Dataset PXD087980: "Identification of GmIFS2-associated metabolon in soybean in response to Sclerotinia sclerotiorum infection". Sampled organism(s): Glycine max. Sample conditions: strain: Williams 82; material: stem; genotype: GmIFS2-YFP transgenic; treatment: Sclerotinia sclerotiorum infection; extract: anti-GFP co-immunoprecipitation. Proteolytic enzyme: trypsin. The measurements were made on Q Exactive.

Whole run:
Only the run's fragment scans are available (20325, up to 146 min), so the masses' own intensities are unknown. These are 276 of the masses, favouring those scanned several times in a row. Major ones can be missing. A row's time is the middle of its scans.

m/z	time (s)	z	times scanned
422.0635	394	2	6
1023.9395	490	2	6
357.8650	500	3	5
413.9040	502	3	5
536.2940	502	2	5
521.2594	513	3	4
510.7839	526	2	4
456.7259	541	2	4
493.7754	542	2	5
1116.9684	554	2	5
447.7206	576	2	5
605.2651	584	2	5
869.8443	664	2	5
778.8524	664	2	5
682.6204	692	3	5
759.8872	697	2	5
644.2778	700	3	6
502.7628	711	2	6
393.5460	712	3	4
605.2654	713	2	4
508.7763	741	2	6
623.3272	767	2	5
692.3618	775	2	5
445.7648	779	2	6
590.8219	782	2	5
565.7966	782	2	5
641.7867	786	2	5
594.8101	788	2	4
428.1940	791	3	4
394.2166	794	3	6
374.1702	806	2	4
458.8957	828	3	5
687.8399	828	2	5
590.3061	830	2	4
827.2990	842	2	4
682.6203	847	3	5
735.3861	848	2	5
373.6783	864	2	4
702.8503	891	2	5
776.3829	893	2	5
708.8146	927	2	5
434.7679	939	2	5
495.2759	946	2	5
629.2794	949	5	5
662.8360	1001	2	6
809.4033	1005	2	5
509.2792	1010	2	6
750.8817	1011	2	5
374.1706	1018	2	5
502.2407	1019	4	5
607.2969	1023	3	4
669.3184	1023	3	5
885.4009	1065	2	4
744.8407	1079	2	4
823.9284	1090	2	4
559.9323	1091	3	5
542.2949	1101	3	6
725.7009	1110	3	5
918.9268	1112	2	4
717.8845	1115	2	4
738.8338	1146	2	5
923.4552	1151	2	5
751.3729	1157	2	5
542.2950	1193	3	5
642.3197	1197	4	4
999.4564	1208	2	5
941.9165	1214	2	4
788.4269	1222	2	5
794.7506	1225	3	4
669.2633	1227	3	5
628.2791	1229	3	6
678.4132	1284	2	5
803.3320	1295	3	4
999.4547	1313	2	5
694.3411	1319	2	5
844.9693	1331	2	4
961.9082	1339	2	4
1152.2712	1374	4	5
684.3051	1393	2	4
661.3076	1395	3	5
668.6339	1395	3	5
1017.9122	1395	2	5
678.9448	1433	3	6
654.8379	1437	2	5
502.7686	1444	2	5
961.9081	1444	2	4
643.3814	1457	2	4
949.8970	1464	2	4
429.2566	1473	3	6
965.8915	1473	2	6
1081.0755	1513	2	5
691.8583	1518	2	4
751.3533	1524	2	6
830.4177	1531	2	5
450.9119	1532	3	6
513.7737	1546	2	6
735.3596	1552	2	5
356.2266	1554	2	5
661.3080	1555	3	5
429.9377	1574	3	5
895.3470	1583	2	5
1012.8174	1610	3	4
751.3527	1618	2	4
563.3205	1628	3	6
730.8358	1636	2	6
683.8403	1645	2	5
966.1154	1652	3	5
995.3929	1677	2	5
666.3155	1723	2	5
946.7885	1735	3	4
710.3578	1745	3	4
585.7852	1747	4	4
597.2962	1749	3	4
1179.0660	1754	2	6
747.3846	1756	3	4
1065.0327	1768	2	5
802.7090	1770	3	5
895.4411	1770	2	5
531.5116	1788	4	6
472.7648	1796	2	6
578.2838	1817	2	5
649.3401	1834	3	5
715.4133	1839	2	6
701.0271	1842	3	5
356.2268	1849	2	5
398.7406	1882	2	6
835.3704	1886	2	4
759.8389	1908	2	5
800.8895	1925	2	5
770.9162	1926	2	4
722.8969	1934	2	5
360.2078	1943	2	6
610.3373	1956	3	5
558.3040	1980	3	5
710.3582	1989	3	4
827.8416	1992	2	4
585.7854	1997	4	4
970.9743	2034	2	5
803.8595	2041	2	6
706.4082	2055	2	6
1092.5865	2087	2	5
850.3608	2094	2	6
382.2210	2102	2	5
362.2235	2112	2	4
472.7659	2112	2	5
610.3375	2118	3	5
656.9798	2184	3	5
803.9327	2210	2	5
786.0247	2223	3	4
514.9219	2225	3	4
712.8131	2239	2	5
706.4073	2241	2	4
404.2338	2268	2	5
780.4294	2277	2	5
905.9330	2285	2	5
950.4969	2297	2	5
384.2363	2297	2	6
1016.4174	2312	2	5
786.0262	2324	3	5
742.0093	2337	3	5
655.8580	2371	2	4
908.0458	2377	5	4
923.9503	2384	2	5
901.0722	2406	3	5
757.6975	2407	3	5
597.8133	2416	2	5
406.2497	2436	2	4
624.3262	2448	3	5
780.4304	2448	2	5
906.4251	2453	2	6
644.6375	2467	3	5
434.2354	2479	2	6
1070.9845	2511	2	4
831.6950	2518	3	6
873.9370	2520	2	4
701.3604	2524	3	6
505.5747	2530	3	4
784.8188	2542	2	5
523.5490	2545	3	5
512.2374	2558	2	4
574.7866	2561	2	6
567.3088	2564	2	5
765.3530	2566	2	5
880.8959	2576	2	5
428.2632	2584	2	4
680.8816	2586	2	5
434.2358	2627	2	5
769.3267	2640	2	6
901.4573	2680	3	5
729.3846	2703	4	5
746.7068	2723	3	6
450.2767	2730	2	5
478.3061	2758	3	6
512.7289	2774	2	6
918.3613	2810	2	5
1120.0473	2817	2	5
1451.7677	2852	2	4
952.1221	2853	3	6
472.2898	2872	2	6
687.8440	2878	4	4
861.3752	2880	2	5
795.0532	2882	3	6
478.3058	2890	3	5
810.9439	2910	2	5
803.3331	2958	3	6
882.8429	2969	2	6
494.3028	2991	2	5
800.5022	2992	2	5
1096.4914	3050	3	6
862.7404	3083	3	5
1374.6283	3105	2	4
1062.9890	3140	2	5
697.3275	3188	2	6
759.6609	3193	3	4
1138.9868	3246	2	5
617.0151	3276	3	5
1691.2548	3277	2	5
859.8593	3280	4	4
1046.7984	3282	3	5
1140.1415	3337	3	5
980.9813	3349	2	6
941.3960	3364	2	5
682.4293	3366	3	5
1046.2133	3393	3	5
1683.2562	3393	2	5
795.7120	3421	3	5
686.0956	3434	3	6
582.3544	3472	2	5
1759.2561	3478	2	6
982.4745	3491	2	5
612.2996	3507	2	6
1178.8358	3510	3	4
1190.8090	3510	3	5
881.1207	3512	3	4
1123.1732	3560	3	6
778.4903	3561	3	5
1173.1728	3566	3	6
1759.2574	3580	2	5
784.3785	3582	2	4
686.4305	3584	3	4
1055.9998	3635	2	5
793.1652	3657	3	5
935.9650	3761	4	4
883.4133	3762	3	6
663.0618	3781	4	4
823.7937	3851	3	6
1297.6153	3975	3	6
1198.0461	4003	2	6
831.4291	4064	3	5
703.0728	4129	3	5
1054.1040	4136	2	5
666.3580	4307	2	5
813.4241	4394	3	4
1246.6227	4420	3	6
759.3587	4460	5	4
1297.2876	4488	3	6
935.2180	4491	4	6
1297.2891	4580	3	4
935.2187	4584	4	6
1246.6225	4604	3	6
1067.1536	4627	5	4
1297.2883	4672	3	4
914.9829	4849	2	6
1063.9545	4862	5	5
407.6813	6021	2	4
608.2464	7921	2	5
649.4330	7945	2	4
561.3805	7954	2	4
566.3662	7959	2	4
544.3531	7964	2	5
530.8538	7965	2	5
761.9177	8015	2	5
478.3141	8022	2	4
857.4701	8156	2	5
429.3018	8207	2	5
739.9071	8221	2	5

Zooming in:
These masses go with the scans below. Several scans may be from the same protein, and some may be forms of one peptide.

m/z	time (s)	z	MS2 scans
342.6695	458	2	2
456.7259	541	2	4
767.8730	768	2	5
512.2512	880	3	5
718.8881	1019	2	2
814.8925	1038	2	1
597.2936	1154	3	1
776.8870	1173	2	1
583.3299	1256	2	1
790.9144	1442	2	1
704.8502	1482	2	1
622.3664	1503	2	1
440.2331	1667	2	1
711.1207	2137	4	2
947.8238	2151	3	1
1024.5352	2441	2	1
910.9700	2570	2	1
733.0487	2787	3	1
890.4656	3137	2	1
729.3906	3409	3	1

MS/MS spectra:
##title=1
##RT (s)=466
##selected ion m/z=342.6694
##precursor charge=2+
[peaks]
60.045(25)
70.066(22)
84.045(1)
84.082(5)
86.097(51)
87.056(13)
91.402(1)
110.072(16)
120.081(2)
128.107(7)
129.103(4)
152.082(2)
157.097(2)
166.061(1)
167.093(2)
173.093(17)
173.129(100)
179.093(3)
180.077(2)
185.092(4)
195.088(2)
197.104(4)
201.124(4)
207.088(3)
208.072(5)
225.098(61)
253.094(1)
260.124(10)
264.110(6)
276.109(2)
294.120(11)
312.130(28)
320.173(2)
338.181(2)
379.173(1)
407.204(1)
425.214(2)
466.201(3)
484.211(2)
Best match: HSLSSPG 90%
From: Subtilisin-like protease (LOC100804847, I1LDX7)
Identified fragments:
60.045	imm S
70.066	imm P
86.097	imm L/I
110.072	imm H
157.097	int(SP-CO)
173.093	y2
173.129	int(SL-CO)
185.092	int(SP)
197.104	a2
201.124	int(SL)
207.088	b2-H2O
225.098	b2
260.124	y3
320.173	b3-H2O
338.181	b3
407.204	b4-H2O
425.214	b4

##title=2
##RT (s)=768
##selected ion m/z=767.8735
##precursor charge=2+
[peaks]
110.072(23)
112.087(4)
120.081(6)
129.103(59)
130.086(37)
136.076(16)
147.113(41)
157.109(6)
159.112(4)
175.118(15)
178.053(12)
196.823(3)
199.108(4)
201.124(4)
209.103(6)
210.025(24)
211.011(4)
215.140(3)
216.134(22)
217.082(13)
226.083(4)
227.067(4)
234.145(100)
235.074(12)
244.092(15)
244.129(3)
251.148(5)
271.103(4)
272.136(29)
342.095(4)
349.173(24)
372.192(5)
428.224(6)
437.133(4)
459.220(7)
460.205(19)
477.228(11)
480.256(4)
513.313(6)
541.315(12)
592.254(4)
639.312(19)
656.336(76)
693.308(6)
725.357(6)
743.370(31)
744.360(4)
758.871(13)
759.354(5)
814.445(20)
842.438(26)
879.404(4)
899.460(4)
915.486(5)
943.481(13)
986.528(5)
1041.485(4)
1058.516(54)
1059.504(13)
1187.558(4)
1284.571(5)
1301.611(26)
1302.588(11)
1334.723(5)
Best match: RDGVLDSVTDQDSK 99%
Identified fragments:
112.087	imm R-NH3
129.103	y1-H2O
130.086	y1-NH3
147.113	y1
201.124	int(VT)
216.134	y2-H2O
217.082	int(TD)
234.145	y2
244.092	int(DQ)
272.136	b2
349.173	y3
372.192	b7 2+
428.224	b4
459.220	y4-H2O
460.205	y4-NH3
477.228	y4
513.313	a5
541.315	b5
592.254	y5
639.312	b6-NH3
656.336	b6
693.308	y6
725.357	b7-H2O
743.370	b7
758.871	parent-H2O 2+
759.354	parent-NH3 2+
814.445	a8
842.438	b8
879.404	y8
915.486	a9
943.481	b9
1041.485	b10-NH3
1058.516	b10
1284.571	b12-NH3
1301.611	b12

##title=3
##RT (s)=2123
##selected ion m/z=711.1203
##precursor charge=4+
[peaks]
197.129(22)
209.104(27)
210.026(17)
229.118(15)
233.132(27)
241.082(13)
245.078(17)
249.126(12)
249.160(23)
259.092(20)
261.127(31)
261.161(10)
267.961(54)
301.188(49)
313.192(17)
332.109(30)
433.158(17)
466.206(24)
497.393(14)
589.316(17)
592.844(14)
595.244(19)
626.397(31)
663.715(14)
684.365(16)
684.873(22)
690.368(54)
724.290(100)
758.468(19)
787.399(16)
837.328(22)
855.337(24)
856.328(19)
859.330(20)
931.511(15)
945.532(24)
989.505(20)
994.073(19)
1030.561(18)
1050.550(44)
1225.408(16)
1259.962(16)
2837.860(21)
Best match: HAQEEEMPPLRPPVQLGEITAEELK 90%
From: Cytochrome b5 heme-binding domain-containing protein (LOC100791779, I1LDS8)
Identified fragments:
209.104	b2
466.206	b4
589.316	y5
595.244	b5
690.368	y6
724.290	b6
837.328	b7-H2O
855.337	b7
945.532	y17 2+
989.505	y9
994.073	y18 2+

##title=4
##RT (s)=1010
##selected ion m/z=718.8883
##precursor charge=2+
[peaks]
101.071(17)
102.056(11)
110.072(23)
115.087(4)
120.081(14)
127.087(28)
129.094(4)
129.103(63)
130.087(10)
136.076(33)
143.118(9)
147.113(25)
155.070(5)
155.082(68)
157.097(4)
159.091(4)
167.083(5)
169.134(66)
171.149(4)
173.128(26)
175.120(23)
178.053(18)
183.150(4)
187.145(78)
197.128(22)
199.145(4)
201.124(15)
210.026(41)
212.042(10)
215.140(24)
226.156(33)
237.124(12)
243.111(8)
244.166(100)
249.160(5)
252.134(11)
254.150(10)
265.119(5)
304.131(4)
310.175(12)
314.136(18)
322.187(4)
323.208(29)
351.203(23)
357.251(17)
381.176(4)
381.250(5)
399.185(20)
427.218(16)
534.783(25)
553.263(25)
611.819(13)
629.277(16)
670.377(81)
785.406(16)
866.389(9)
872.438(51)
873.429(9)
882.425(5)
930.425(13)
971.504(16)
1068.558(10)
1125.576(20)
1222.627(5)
Best match: TLPGPVSDPSELPK 99%
From: Glutamine synthetase cytosolic isozyme 1 (P24099)
Identified fragments:
102.056	imm E
127.087	int(PG-CO)
129.103	y1-H2O
130.087	y1-NH3
147.113	y1
155.082	int(PG)
187.145	a2
197.128	b2-H2O
215.140	b2
226.156	y2-H2O
244.166	y2
252.134	int(PGP)
254.150	int(GPV)
314.136	int(PSE)
351.203	b4-H2O
357.251	y3
399.185	int(PVSD)
427.218	int(PSEL)
534.783	y10 2+
553.263	int(PGPVSD)
611.819	y12 2+
670.377	y6
785.406	y7
872.438	y8
971.504	y9
1068.558	y10
1125.576	y11
1222.627	y12

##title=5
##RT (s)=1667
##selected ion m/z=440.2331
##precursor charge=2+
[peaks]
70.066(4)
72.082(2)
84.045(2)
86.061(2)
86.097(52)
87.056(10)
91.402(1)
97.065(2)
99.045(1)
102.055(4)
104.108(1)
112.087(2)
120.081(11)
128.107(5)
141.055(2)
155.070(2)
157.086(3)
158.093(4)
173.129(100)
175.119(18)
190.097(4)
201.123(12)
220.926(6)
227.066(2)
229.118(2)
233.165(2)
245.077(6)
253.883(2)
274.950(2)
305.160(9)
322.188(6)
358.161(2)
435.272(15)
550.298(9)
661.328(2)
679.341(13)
Best match: SLEDIFR 90%
From: H(+)-transporting two-sector ATPase (atp8, M1FIU8)
Identified fragments:
84.045	imm E-H2O
86.097	imm L/I
102.055	imm E
112.087	imm R-NH3
120.081	imm F
158.093	y1-NH3
173.129	a2
175.119	y1
201.123	b2
227.066	int(ED-H2O)
229.118	int(DI)
245.077	int(ED)
305.160	y2-NH3
322.188	y2
358.161	int(LED)
435.272	y3
550.298	y4
661.328	y5-H2O
679.341	y5

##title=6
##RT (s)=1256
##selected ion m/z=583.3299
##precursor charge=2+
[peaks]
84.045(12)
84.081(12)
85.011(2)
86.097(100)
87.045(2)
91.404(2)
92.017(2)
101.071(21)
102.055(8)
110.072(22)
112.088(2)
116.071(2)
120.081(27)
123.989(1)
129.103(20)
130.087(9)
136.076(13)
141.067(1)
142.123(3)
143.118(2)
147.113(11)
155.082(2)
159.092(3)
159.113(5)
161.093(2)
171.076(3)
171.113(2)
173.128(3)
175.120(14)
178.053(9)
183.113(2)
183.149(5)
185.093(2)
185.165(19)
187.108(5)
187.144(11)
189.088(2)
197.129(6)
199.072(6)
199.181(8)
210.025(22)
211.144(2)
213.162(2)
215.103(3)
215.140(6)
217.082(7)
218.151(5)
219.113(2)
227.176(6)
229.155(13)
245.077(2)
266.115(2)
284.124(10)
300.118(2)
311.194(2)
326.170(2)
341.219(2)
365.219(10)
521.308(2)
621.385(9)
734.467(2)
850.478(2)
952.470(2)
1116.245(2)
Best match: LTTSELGVFAK 90%
From: Subtilisin-like protease (LOC100804847, I1LDX7)
Identified fragments:
84.045	imm E-H2O
84.081	imm K-NH3
86.097	imm L/I
102.055	imm E
120.081	imm F
129.103	y1-H2O
130.087	y1-NH3
147.113	y1
187.144	a2
197.129	b2-H2O
215.140	b2
218.151	y2
365.219	y3
521.308	y5

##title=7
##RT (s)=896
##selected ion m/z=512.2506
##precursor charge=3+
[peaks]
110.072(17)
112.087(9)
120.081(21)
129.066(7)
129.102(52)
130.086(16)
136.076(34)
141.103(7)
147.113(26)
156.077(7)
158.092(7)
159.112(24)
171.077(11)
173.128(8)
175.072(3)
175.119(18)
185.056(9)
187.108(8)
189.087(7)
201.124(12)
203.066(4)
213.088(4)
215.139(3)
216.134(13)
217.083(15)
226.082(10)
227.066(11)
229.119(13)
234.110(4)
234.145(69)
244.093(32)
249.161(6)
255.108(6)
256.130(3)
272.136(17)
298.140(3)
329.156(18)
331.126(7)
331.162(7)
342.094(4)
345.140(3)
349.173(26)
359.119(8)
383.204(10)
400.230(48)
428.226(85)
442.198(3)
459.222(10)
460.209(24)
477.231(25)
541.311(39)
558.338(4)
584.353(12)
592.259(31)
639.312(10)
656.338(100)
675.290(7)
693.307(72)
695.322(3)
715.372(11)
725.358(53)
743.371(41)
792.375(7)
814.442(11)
Same neutral mass as scan 2, in a different charge state, but 2 min later. Recurring here: scan 2's b6, b7, y1, y2, y3, y4, y5 and y6.
Best match: RDGVLDSVTDQDSK 99%
Identified fragments:
112.087	imm R-NH3
129.102	y1-H2O
130.086	y1-NH3
147.113	y1
156.077	b3-H2O 2+
159.112	int(SV-CO)
173.128	int(VT-CO)
175.072	int(DS-CO)
185.056	int(DS-H2O)
187.108	int(SV)
189.087	int(TD-CO)
201.124	int(VT)
203.066	int(DS)
216.134	y2-H2O
217.083	int(TD)
229.119	int(LD)
234.145	y2
244.093	int(DQ)
255.108	b2-NH3
272.136	b2
329.156	b3
331.126	int(QDS)
331.162	y3-H2O
345.140	int(TDQ)
349.173	y3
359.119	int(DQD)
400.230	a4
428.226	b4
459.222	y4-H2O
460.209	y4-NH3
477.231	y4
541.311	b5
592.259	y5
639.312	b6-NH3
656.338	b6
675.290	y6-H2O
693.307	y6
715.372	a7
725.358	b7-H2O
743.371	b7
792.375	y7

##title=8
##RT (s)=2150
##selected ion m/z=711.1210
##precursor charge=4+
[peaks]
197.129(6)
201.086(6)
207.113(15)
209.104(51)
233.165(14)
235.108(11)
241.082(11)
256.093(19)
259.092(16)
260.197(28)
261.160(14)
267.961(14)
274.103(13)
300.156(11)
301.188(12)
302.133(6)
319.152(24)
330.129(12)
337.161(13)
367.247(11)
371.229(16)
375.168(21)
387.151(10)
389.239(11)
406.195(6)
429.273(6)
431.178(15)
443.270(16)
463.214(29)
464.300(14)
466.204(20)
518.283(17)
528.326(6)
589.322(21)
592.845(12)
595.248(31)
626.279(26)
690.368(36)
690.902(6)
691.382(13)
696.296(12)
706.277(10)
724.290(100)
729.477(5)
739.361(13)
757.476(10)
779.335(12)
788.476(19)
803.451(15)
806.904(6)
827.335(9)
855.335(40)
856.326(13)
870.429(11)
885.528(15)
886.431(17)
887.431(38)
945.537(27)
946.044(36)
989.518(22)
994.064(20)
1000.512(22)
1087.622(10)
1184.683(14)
The same precursor as scan 3 and at about the same time. The peaks in common include scan 3's b5, b6, b7, y5, y6, y9, y17 2+ and y18 2+.
Best match: HAQEEEMPPLRPPVQLGEITAEELK 99%
From: Cytochrome b5 heme-binding domain-containing protein (LOC100791779, I1LDS8)
Identified fragments:
197.129	int(PV)
201.086	int(AE)
209.104	b2
241.082	int(EE-H2O)
259.092	int(EE)
260.197	y2
300.156	int(LGE)
302.133	int(TAE)
319.152	b3-H2O
330.129	int(AEE)
337.161	b3
367.247	int(PLR)
371.229	y3-H2O
387.151	int(QEE)
389.239	y3
431.178	int(TAEE)
464.300	int(PPLR)
466.204	b4
518.283	y4
589.322	y5
595.248	b5
690.368	y6
696.296	a6
706.277	b6-H2O
724.290	b6
803.451	y7
827.335	a7
855.335	b7
870.429	b15 2+
945.537	y17 2+
946.044	y17 2+ M+1
989.518	y9
994.064	y18 2+
Likely co-fragmented peptide: ADSFIFIYGGSDK [z=2] - b3 274.103, y4 406.195, y5 463.214, y6 626.279, y7 739.361, y8 886.431

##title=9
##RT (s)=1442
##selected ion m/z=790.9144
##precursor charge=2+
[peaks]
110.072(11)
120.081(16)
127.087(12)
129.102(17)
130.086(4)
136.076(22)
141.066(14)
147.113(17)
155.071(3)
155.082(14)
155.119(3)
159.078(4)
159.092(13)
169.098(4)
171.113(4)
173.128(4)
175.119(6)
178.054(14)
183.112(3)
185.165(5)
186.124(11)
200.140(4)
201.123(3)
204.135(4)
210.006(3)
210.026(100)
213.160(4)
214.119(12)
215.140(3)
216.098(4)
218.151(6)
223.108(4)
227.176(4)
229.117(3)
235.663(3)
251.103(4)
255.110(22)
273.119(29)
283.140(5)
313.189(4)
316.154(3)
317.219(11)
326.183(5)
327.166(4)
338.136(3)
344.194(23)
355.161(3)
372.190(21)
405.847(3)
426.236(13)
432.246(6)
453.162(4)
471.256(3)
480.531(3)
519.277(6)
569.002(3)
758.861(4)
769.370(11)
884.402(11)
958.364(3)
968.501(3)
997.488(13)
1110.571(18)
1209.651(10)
Best match: GTNVVILDSYSDVAK 99%
From: Extracellular Ca2+ sensing receptor (cas, B0FPA3)
Identified fragments:
129.102	y1-H2O
130.086	y1-NH3
136.076	imm Y
141.066	b2-H2O
147.113	y1
159.078	b2
200.140	y2-H2O
201.123	y2-NH3
218.151	y2
255.110	b3-H2O
273.119	b3
313.189	int(NVV)
317.219	y3
338.136	int(SYS)
344.194	a4
355.161	b4-NH3
372.190	b4
432.246	y4
453.162	int(DSYS)
471.256	b5
519.277	y5
769.370	y7
884.402	y8
997.488	y9
1110.571	y10
1209.651	y11

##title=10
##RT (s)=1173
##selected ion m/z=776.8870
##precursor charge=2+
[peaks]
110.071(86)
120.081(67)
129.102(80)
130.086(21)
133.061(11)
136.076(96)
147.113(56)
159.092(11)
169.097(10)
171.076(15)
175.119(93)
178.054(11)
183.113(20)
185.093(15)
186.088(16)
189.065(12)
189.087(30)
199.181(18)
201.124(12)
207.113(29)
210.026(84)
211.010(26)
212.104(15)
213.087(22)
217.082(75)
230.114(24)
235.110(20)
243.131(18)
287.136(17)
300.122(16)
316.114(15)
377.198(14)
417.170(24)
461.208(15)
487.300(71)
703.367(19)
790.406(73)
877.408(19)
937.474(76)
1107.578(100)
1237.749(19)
Best match: SETQGLFSTDAIQR 99%
From: alanine transaminase (ALAAT1, I1KHJ4)
Identified fragments:
120.081	imm F
175.119	y1
186.088	int(QG)
189.087	a2
212.104	int(TQ-H2O)
217.082	b2
230.114	int(TQ)
287.136	int(TQG)
300.122	b3-H2O
487.300	y4
703.367	y6
790.406	y7
937.474	y8
1107.578	y10

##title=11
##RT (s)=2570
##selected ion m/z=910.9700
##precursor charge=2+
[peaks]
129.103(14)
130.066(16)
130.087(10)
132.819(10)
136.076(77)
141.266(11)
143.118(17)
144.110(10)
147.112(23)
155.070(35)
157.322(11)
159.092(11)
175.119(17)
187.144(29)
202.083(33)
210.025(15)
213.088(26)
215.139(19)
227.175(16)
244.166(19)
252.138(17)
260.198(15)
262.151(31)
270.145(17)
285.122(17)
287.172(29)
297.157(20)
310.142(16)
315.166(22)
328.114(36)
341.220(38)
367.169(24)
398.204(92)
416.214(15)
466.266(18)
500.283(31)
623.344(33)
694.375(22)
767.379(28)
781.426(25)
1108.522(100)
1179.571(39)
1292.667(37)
Best match: SGGITILAPDDSAFSELK 99%
From: FAS1 domain-containing protein (LOC100792163, K7LTF6)
Identified fragments:
129.103	y1-H2O
130.087	y1-NH3
147.112	y1
202.083	b3
260.198	y2
287.172	a4
297.157	b4-H2O
315.166	b4
328.114	int(PDD)
398.204	b5-H2O
416.214	b5
623.344	y5
694.375	y6
1108.522	y10
1179.571	y11

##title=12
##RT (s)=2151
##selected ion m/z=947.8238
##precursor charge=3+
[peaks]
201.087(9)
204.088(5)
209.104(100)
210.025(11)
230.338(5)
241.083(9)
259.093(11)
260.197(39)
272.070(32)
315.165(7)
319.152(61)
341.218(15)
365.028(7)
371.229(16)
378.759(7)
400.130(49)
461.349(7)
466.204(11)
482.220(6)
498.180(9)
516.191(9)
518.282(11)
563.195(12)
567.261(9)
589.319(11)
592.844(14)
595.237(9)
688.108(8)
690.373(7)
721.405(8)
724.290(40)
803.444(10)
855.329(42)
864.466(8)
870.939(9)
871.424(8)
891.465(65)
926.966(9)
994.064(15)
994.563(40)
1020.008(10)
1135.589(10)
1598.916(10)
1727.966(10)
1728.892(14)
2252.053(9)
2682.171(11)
The same neutral mass as scan 3, at another charge and at about the same time. Shared peaks include scan 3's b2, b4, b6, b7, y5, y6 and y18 2+.
Best match: HAQEEEMPPLRPPVQLGEITAEELK 90%
From: Cytochrome b5 heme-binding domain-containing protein (LOC100791779, I1LDS8)
Identified fragments:
201.087	int(AE)
209.104	b2
241.083	int(EE-H2O)
259.093	int(EE)
260.197	y2
319.152	b3-H2O
341.218	int(VQL)
371.229	y3-H2O
466.204	b4
516.191	int(QEEE)
518.282	y4
589.319	y5
690.373	y6
724.290	b6
803.444	y7
855.329	b7
926.966	b16 2+
994.064	y18 2+
1020.008	b18 2+

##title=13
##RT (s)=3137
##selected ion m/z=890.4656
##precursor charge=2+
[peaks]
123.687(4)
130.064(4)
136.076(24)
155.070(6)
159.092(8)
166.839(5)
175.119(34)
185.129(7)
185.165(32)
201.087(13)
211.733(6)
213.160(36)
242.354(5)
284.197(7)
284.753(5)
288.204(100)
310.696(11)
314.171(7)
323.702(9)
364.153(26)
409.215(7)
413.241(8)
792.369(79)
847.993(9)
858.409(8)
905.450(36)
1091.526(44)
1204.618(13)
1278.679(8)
Best match: VIAEYIWIGGSGMDLR 99%
From: Glutamine synthetase cytosolic isozyme 1 (P24099)
Identified fragments:
136.076	imm Y
159.092	imm W
175.119	y1
185.129	int(IA)
185.165	a2
201.087	int(AE)
213.160	b2
284.197	b3
288.204	y2
314.171	int(IAE)
364.153	int(AEY)
413.241	b4
792.369	y8
905.450	y9
1091.526	y10
1204.618	y11

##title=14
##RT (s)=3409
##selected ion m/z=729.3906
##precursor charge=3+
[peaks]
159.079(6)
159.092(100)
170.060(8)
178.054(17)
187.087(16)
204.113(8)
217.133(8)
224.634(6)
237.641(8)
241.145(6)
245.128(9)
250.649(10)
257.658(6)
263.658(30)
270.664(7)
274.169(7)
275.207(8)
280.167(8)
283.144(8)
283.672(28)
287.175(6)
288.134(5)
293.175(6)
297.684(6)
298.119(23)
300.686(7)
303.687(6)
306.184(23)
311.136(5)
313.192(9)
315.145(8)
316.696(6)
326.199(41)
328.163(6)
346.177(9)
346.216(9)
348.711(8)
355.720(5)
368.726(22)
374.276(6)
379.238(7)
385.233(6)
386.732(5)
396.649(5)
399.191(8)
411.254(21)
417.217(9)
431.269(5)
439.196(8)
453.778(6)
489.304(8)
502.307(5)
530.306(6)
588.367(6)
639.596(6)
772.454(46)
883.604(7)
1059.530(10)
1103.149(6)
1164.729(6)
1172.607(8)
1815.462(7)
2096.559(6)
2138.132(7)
Best match: GLWQPFTALLGDDPSVDVKK 90%
From: ATP synthase subunit gamma (LOC100813657, I1KD09)
Identified fragments:
159.092	imm W
275.207	y2
328.163	int(PFT-H2O)
346.177	int(PFT)
374.276	y3
386.732	y7 2+
489.304	y4
588.367	y5
772.454	y7
1059.530	y10
1172.607	y11

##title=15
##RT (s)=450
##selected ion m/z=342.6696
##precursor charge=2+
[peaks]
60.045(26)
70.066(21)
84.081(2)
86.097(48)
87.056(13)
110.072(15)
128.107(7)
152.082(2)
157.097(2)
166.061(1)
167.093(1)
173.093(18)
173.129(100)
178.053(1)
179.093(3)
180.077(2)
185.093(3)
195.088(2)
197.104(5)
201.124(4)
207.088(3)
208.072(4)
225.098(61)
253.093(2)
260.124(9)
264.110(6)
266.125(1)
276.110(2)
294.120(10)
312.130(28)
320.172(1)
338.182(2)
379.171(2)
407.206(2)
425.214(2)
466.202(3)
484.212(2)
Same precursor as scan 1 and at about the same time. Recurring here: scan 1's b2, b3, b4, y2 and y3.
Best match: HSLSSPG 90%
From: Subtilisin-like protease (LOC100804847, I1LDX7)
Identified fragments:
60.045	imm S
70.066	imm P
86.097	imm L/I
110.072	imm H
157.097	int(SP-CO)
173.093	y2
173.129	int(SL-CO)
185.093	int(SP)
197.104	a2
201.124	int(SL)
207.088	b2-H2O
225.098	b2
260.124	y3
320.172	b3-H2O
338.182	b3
407.206	b4-H2O
425.214	b4

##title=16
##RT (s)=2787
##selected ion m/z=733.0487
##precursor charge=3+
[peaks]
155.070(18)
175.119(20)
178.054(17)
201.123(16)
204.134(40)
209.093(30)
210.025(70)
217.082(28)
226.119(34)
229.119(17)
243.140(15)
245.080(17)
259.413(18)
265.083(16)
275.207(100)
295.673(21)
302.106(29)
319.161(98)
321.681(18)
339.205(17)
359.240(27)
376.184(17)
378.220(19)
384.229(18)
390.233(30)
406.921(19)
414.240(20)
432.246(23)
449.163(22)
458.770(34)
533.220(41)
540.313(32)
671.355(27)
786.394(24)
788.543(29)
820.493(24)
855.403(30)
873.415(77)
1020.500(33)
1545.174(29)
Best match: KPGGSLMDSFLDEGFILDKK 90%
From: T-complex protein 1 subunit beta (LOC100794780, I1LKU1)
Identified fragments:
275.207	y2
376.184	int(FLD)
390.233	y3
540.313	b6
671.355	b7
820.493	y7
855.403	b9-H2O
873.415	b9

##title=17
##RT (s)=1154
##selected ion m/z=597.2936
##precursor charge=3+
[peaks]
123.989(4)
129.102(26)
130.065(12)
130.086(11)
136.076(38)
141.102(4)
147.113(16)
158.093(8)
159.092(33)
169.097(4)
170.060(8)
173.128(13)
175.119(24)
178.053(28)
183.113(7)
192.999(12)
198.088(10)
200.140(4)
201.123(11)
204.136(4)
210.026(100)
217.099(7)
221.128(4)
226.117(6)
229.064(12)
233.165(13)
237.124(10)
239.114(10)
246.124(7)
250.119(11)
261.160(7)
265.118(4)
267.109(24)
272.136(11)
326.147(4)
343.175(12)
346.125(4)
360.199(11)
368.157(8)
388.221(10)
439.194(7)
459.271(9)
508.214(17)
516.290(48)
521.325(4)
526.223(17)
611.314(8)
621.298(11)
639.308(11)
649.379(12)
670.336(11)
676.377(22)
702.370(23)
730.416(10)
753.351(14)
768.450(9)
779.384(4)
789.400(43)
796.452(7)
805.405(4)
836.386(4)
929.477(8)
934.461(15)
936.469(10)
Best match: HETASINTFSWGVANR 99%
From: a variant or close relative of Glutamine synthetase cytosolic isozyme 1 (P24099)
Identified fragments:
158.093	y1-NH3
159.092	imm W
173.128	int(SI-CO)
175.119	y1
183.113	int(SI-H2O)
201.123	int(SI)
239.114	a2
267.109	b2
272.136	y2-NH3
343.175	y3-NH3
360.199	y3
368.157	b3
439.194	b4
459.271	y4
508.214	b5-H2O
516.290	y5
526.223	b5
611.314	a6
621.298	b6-H2O
639.308	b6
702.370	y6
753.351	b7
789.400	y7
836.386	b8-H2O
936.469	y8

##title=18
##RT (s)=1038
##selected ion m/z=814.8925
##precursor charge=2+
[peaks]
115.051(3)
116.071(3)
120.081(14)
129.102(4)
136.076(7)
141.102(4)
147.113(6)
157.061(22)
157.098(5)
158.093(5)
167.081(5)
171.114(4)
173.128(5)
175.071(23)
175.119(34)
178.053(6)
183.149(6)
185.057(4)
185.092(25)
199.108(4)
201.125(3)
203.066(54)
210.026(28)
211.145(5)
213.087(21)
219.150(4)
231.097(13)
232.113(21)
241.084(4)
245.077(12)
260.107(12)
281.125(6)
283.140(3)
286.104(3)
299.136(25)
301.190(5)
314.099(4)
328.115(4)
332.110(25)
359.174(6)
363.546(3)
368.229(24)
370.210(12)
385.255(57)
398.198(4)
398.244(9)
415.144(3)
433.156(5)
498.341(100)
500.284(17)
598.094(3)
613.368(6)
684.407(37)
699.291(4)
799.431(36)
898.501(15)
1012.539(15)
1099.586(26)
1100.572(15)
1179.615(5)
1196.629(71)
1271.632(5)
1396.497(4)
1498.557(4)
Best match: SDETPSNVDADIPLR 99%
From: Cytochrome b5 heme-binding domain-containing protein (LOC100791779, I1LDS8)
Identified fragments:
157.098	int(PS-CO)
158.093	y1-NH3
167.081	int(PS-H2O)
171.114	int(TP-CO)
175.071	a2
175.119	y1
183.149	int(IP-CO)
185.057	b2-H2O
185.092	int(PS)
199.108	int(TP)
203.066	b2
211.145	int(IP)
213.087	int(ET-H2O)
231.097	int(ET)
245.077	int(DE)
281.125	int(PSN-H2O)
299.136	int(PSN)
314.099	b3-H2O
332.110	b3
368.229	y3-NH3
385.255	y3
415.144	b4-H2O
433.156	b4
498.341	y4
613.368	y5
684.407	y6
799.431	y7
898.501	y8
1012.539	y9
1099.586	y10
1196.629	y11

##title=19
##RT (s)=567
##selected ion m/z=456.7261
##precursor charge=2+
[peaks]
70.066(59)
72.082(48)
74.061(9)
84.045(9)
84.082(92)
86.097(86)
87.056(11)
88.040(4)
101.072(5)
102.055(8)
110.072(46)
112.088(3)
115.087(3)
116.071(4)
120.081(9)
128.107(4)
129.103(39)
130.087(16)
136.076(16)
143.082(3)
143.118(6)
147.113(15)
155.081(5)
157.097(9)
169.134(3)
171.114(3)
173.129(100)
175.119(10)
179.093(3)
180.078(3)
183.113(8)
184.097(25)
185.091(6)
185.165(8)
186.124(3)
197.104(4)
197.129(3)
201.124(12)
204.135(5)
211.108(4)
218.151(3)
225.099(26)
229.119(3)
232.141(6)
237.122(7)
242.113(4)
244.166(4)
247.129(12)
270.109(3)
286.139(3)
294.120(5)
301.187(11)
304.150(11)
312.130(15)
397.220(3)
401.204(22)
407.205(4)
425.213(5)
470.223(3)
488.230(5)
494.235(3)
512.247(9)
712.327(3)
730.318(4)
Relative to scan 15, the neutral mass is about 228.11 Da heavier. Recurring here: scan 15's b2 and b4. Moved by the same mass: scan 15's y2 to 401.204 (y4 here).
Best match: HSLSSPGDL 65%; alternatively HSSLSPGDL 15%; alternatively something else 20%
From: Subtilisin-like protease (LOC100804847, I1LDX7), if the peptide is right
Identified fragments (first sequence):
70.066	imm P
86.097	imm L/I
88.040	imm D
110.072	imm H
197.104	a2
225.099	b2
229.119	y2-H2O
242.113	int(SPG)
247.129	y2
270.109	int(PGD)
286.139	y3-H2O
304.150	y3
397.220	a4
401.204	y4
407.205	b4-H2O
425.213	b4
470.223	y5-H2O
494.235	b5-H2O
512.247	b5

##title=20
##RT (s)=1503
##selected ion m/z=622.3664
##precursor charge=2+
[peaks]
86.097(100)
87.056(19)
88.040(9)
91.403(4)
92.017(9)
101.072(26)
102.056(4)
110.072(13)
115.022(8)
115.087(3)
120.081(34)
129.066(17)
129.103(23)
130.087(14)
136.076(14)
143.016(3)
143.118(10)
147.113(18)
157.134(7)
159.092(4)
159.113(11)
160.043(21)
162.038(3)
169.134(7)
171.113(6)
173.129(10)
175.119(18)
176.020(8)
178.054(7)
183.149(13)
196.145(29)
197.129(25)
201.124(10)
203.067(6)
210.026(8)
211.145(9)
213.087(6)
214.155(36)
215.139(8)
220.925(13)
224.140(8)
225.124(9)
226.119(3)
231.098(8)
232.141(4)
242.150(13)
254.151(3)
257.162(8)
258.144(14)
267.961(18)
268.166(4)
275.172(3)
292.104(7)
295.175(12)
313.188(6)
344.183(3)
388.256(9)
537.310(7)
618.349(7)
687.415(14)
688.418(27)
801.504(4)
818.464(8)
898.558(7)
Best match: QIALSLTELQK 99%
From: ATP synthase subunit gamma (LOC100813657, I1KD09)
Identified fragments:
86.097	imm L/I
101.072	a1
102.056	imm E
129.103	y1-H2O
130.087	y1-NH3
147.113	y1
214.155	a2
224.140	b2-H2O
225.124	b2-NH3
242.150	b2
257.162	y2-H2O
258.144	y2-NH3
275.172	y2
295.175	b3-H2O
313.188	b3
344.183	int(LTE)
388.256	y3
618.349	y5
818.464	y7

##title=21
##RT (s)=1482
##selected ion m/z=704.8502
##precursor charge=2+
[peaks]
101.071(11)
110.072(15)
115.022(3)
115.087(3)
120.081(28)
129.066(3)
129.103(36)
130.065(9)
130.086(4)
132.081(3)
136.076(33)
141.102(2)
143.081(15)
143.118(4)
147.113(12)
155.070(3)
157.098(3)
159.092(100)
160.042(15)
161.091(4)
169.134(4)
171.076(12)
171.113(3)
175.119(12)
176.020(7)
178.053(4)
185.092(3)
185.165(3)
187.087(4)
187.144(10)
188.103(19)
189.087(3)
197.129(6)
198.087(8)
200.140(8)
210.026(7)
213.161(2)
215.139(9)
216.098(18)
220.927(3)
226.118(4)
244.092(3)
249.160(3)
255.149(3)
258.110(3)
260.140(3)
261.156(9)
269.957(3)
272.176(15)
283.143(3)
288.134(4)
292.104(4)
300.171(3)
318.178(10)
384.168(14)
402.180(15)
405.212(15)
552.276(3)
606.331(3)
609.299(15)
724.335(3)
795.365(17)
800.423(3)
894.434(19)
Best match: NTWIVADGFSGNK 99%
From: Extracellular Ca2+ sensing receptor (cas, B0FPA3)
Identified fragments:
120.081	imm F
129.103	y1-H2O
130.086	y1-NH3
143.118	int(VA-CO)
147.113	y1
159.092	imm W
171.113	int(VA)
185.165	int(IV-CO)
188.103	a2
198.087	b2-H2O
213.161	int(IV)
216.098	b2
244.092	int(ADG)
260.140	int(TW-CO)
261.156	y2
272.176	int(WI-CO)
288.134	int(TW)
300.171	int(WI)
318.178	y3
384.168	b3-H2O
402.180	b3
405.212	y4
552.276	y5
609.299	y6
795.365	y8
894.434	y9

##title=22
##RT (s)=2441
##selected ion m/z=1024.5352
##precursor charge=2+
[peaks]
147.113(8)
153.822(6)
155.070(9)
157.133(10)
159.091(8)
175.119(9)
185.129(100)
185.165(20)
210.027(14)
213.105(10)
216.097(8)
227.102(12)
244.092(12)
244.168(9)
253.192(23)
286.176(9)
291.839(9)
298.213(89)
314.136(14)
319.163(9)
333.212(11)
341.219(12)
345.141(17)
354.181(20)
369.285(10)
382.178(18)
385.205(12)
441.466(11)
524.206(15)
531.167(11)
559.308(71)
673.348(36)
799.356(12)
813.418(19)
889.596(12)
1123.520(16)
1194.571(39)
Best match: LALVTGGEIASTFDNPESVK 90%
From: T-complex protein 1 subunit beta (LOC100794780, I1LKU1)
Identified fragments:
147.113	y1
157.133	a2
185.129	b2
216.097	int(TGG)
227.102	int(PE)
244.092	int(GGE)
298.213	b3
314.136	int(PES)
333.212	y3
345.141	int(TGGE)
559.308	y5
673.348	y6
1123.520	y10
1194.571	y11

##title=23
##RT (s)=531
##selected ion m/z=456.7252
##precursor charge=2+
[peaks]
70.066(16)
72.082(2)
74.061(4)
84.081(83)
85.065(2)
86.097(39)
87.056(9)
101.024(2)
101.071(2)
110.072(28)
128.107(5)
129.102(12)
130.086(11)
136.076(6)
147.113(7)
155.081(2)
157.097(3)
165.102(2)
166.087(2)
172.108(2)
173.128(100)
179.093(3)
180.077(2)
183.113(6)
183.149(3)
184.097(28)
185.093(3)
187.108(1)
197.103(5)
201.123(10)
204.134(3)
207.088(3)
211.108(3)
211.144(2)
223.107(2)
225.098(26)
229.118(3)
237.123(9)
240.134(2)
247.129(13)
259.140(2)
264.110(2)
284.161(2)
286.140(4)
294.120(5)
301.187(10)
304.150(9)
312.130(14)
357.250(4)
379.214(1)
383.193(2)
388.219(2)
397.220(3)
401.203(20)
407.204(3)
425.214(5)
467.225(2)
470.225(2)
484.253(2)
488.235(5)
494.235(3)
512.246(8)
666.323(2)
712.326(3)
Against scan 15, this peptide measures about 228.11 Da heavier. Shared peaks include that scan's b2 and b4. Moved by the same mass: that scan's y2 to 401.203 (y4 here), y3 to 488.235 (y5 here).
Best match: HSLSSPGDL 85%; alternatively HSSLSPGDL 15%
From: Subtilisin-like protease (LOC100804847, I1LDX7)
Identified fragments (first sequence):
70.066	imm P
86.097	imm L/I
110.072	imm H
197.103	a2
207.088	b2-H2O
225.098	b2
229.118	y2-H2O
247.129	y2
286.140	y3-H2O
304.150	y3
383.193	y4-H2O
397.220	a4
401.203	y4
407.204	b4-H2O
425.214	b4
470.225	y5-H2O
484.253	a5
488.235	y5
494.235	b5-H2O
512.246	b5
666.323	b7

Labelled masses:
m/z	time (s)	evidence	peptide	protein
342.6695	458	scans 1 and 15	HSLSSPG	Subtilisin-like protease (I1LDX7)
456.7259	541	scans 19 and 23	HSLSSPGDL	Subtilisin-like protease (I1LDX7)
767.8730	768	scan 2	RDGVLDSVTDQDSK	-
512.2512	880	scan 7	RDGVLDSVTDQDSK	-
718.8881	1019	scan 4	TLPGPVSDPSELPK	Glutamine synthetase cytosolic isozyme 1 (P24099)
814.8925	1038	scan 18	SDETPSNVDADIPLR	Cytochrome b5 heme-binding domain-containing protein (I1LDS8)
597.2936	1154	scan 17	HETASINTFSWGVANR	a variant or close relative of Glutamine synthetase cytosolic isozyme 1 (P24099)
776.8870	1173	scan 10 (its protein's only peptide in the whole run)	SETQGLFSTDAIQR	ALAAT1 (rests on one peptide)
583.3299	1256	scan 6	LTTSELGVFAK	Subtilisin-like protease (I1LDX7)
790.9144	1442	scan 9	GTNVVILDSYSDVAK	cas
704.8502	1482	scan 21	NTWIVADGFSGNK	cas
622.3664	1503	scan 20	QIALSLTELQK	ATP synthase subunit gamma (I1KD09)
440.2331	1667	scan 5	SLEDIFR	atp8
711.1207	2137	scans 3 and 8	HAQEEEMPPLRPPVQLGEITAEELK	Cytochrome b5 heme-binding domain-containing protein (I1LDS8)
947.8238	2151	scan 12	HAQEEEMPPLRPPVQLGEITAEELK	Cytochrome b5 heme-binding domain-containing protein (I1LDS8)
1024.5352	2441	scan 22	LALVTGGEIASTFDNPESVK	T-complex protein 1 subunit beta (I1LKU1)
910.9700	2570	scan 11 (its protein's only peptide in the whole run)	SGGITILAPDDSAFSELK	FAS1 domain-containing protein (K7LTF6) (rests on one peptide)
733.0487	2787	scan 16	KPGGSLMDSFLDEGFILDKK	T-complex protein 1 subunit beta (I1LKU1)
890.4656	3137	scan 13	VIAEYIWIGGSGMDLR	Glutamine synthetase cytosolic isozyme 1 (P24099)
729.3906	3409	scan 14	GLWQPFTALLGDDPSVDVKK	ATP synthase subunit gamma (I1KD09)

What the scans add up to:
- Scans 1, 6, 15 and 23: 3 peptides of Subtilisin-like protease (LOC100804847, I1LDX7). These scans cover residues 653-663 and 671-679 of its 782 residues. Scan 19 may belong here too.
- Scans 3, 8, 12 and 18: 2 peptides of Cytochrome b5 heme-binding domain-containing protein (LOC100791779, I1LDS8). These scans cover residues 54-78 and 213-227 of its 235 residues.
- Scans 4, 13 and 17: 3 peptides of Glutamine synthetase cytosolic isozyme 1 (P24099) or of its close relatives.
- Scans 9 and 21: 2 peptides of Extracellular Ca2+ sensing receptor (cas, B0FPA3). These scans cover residues 311-325 and 338-350 of its 398 residues.
- Scans 14 and 20: 2 peptides of ATP synthase subunit gamma (LOC100813657, I1KD09). These scans cover residues 86-105 and 163-173 of its 324 residues.
- Scans 16 and 22: 2 peptides of T-complex protein 1 subunit beta (LOC100794780, I1LKU1). These scans cover residues 199-218 and 318-337 of its 527 residues.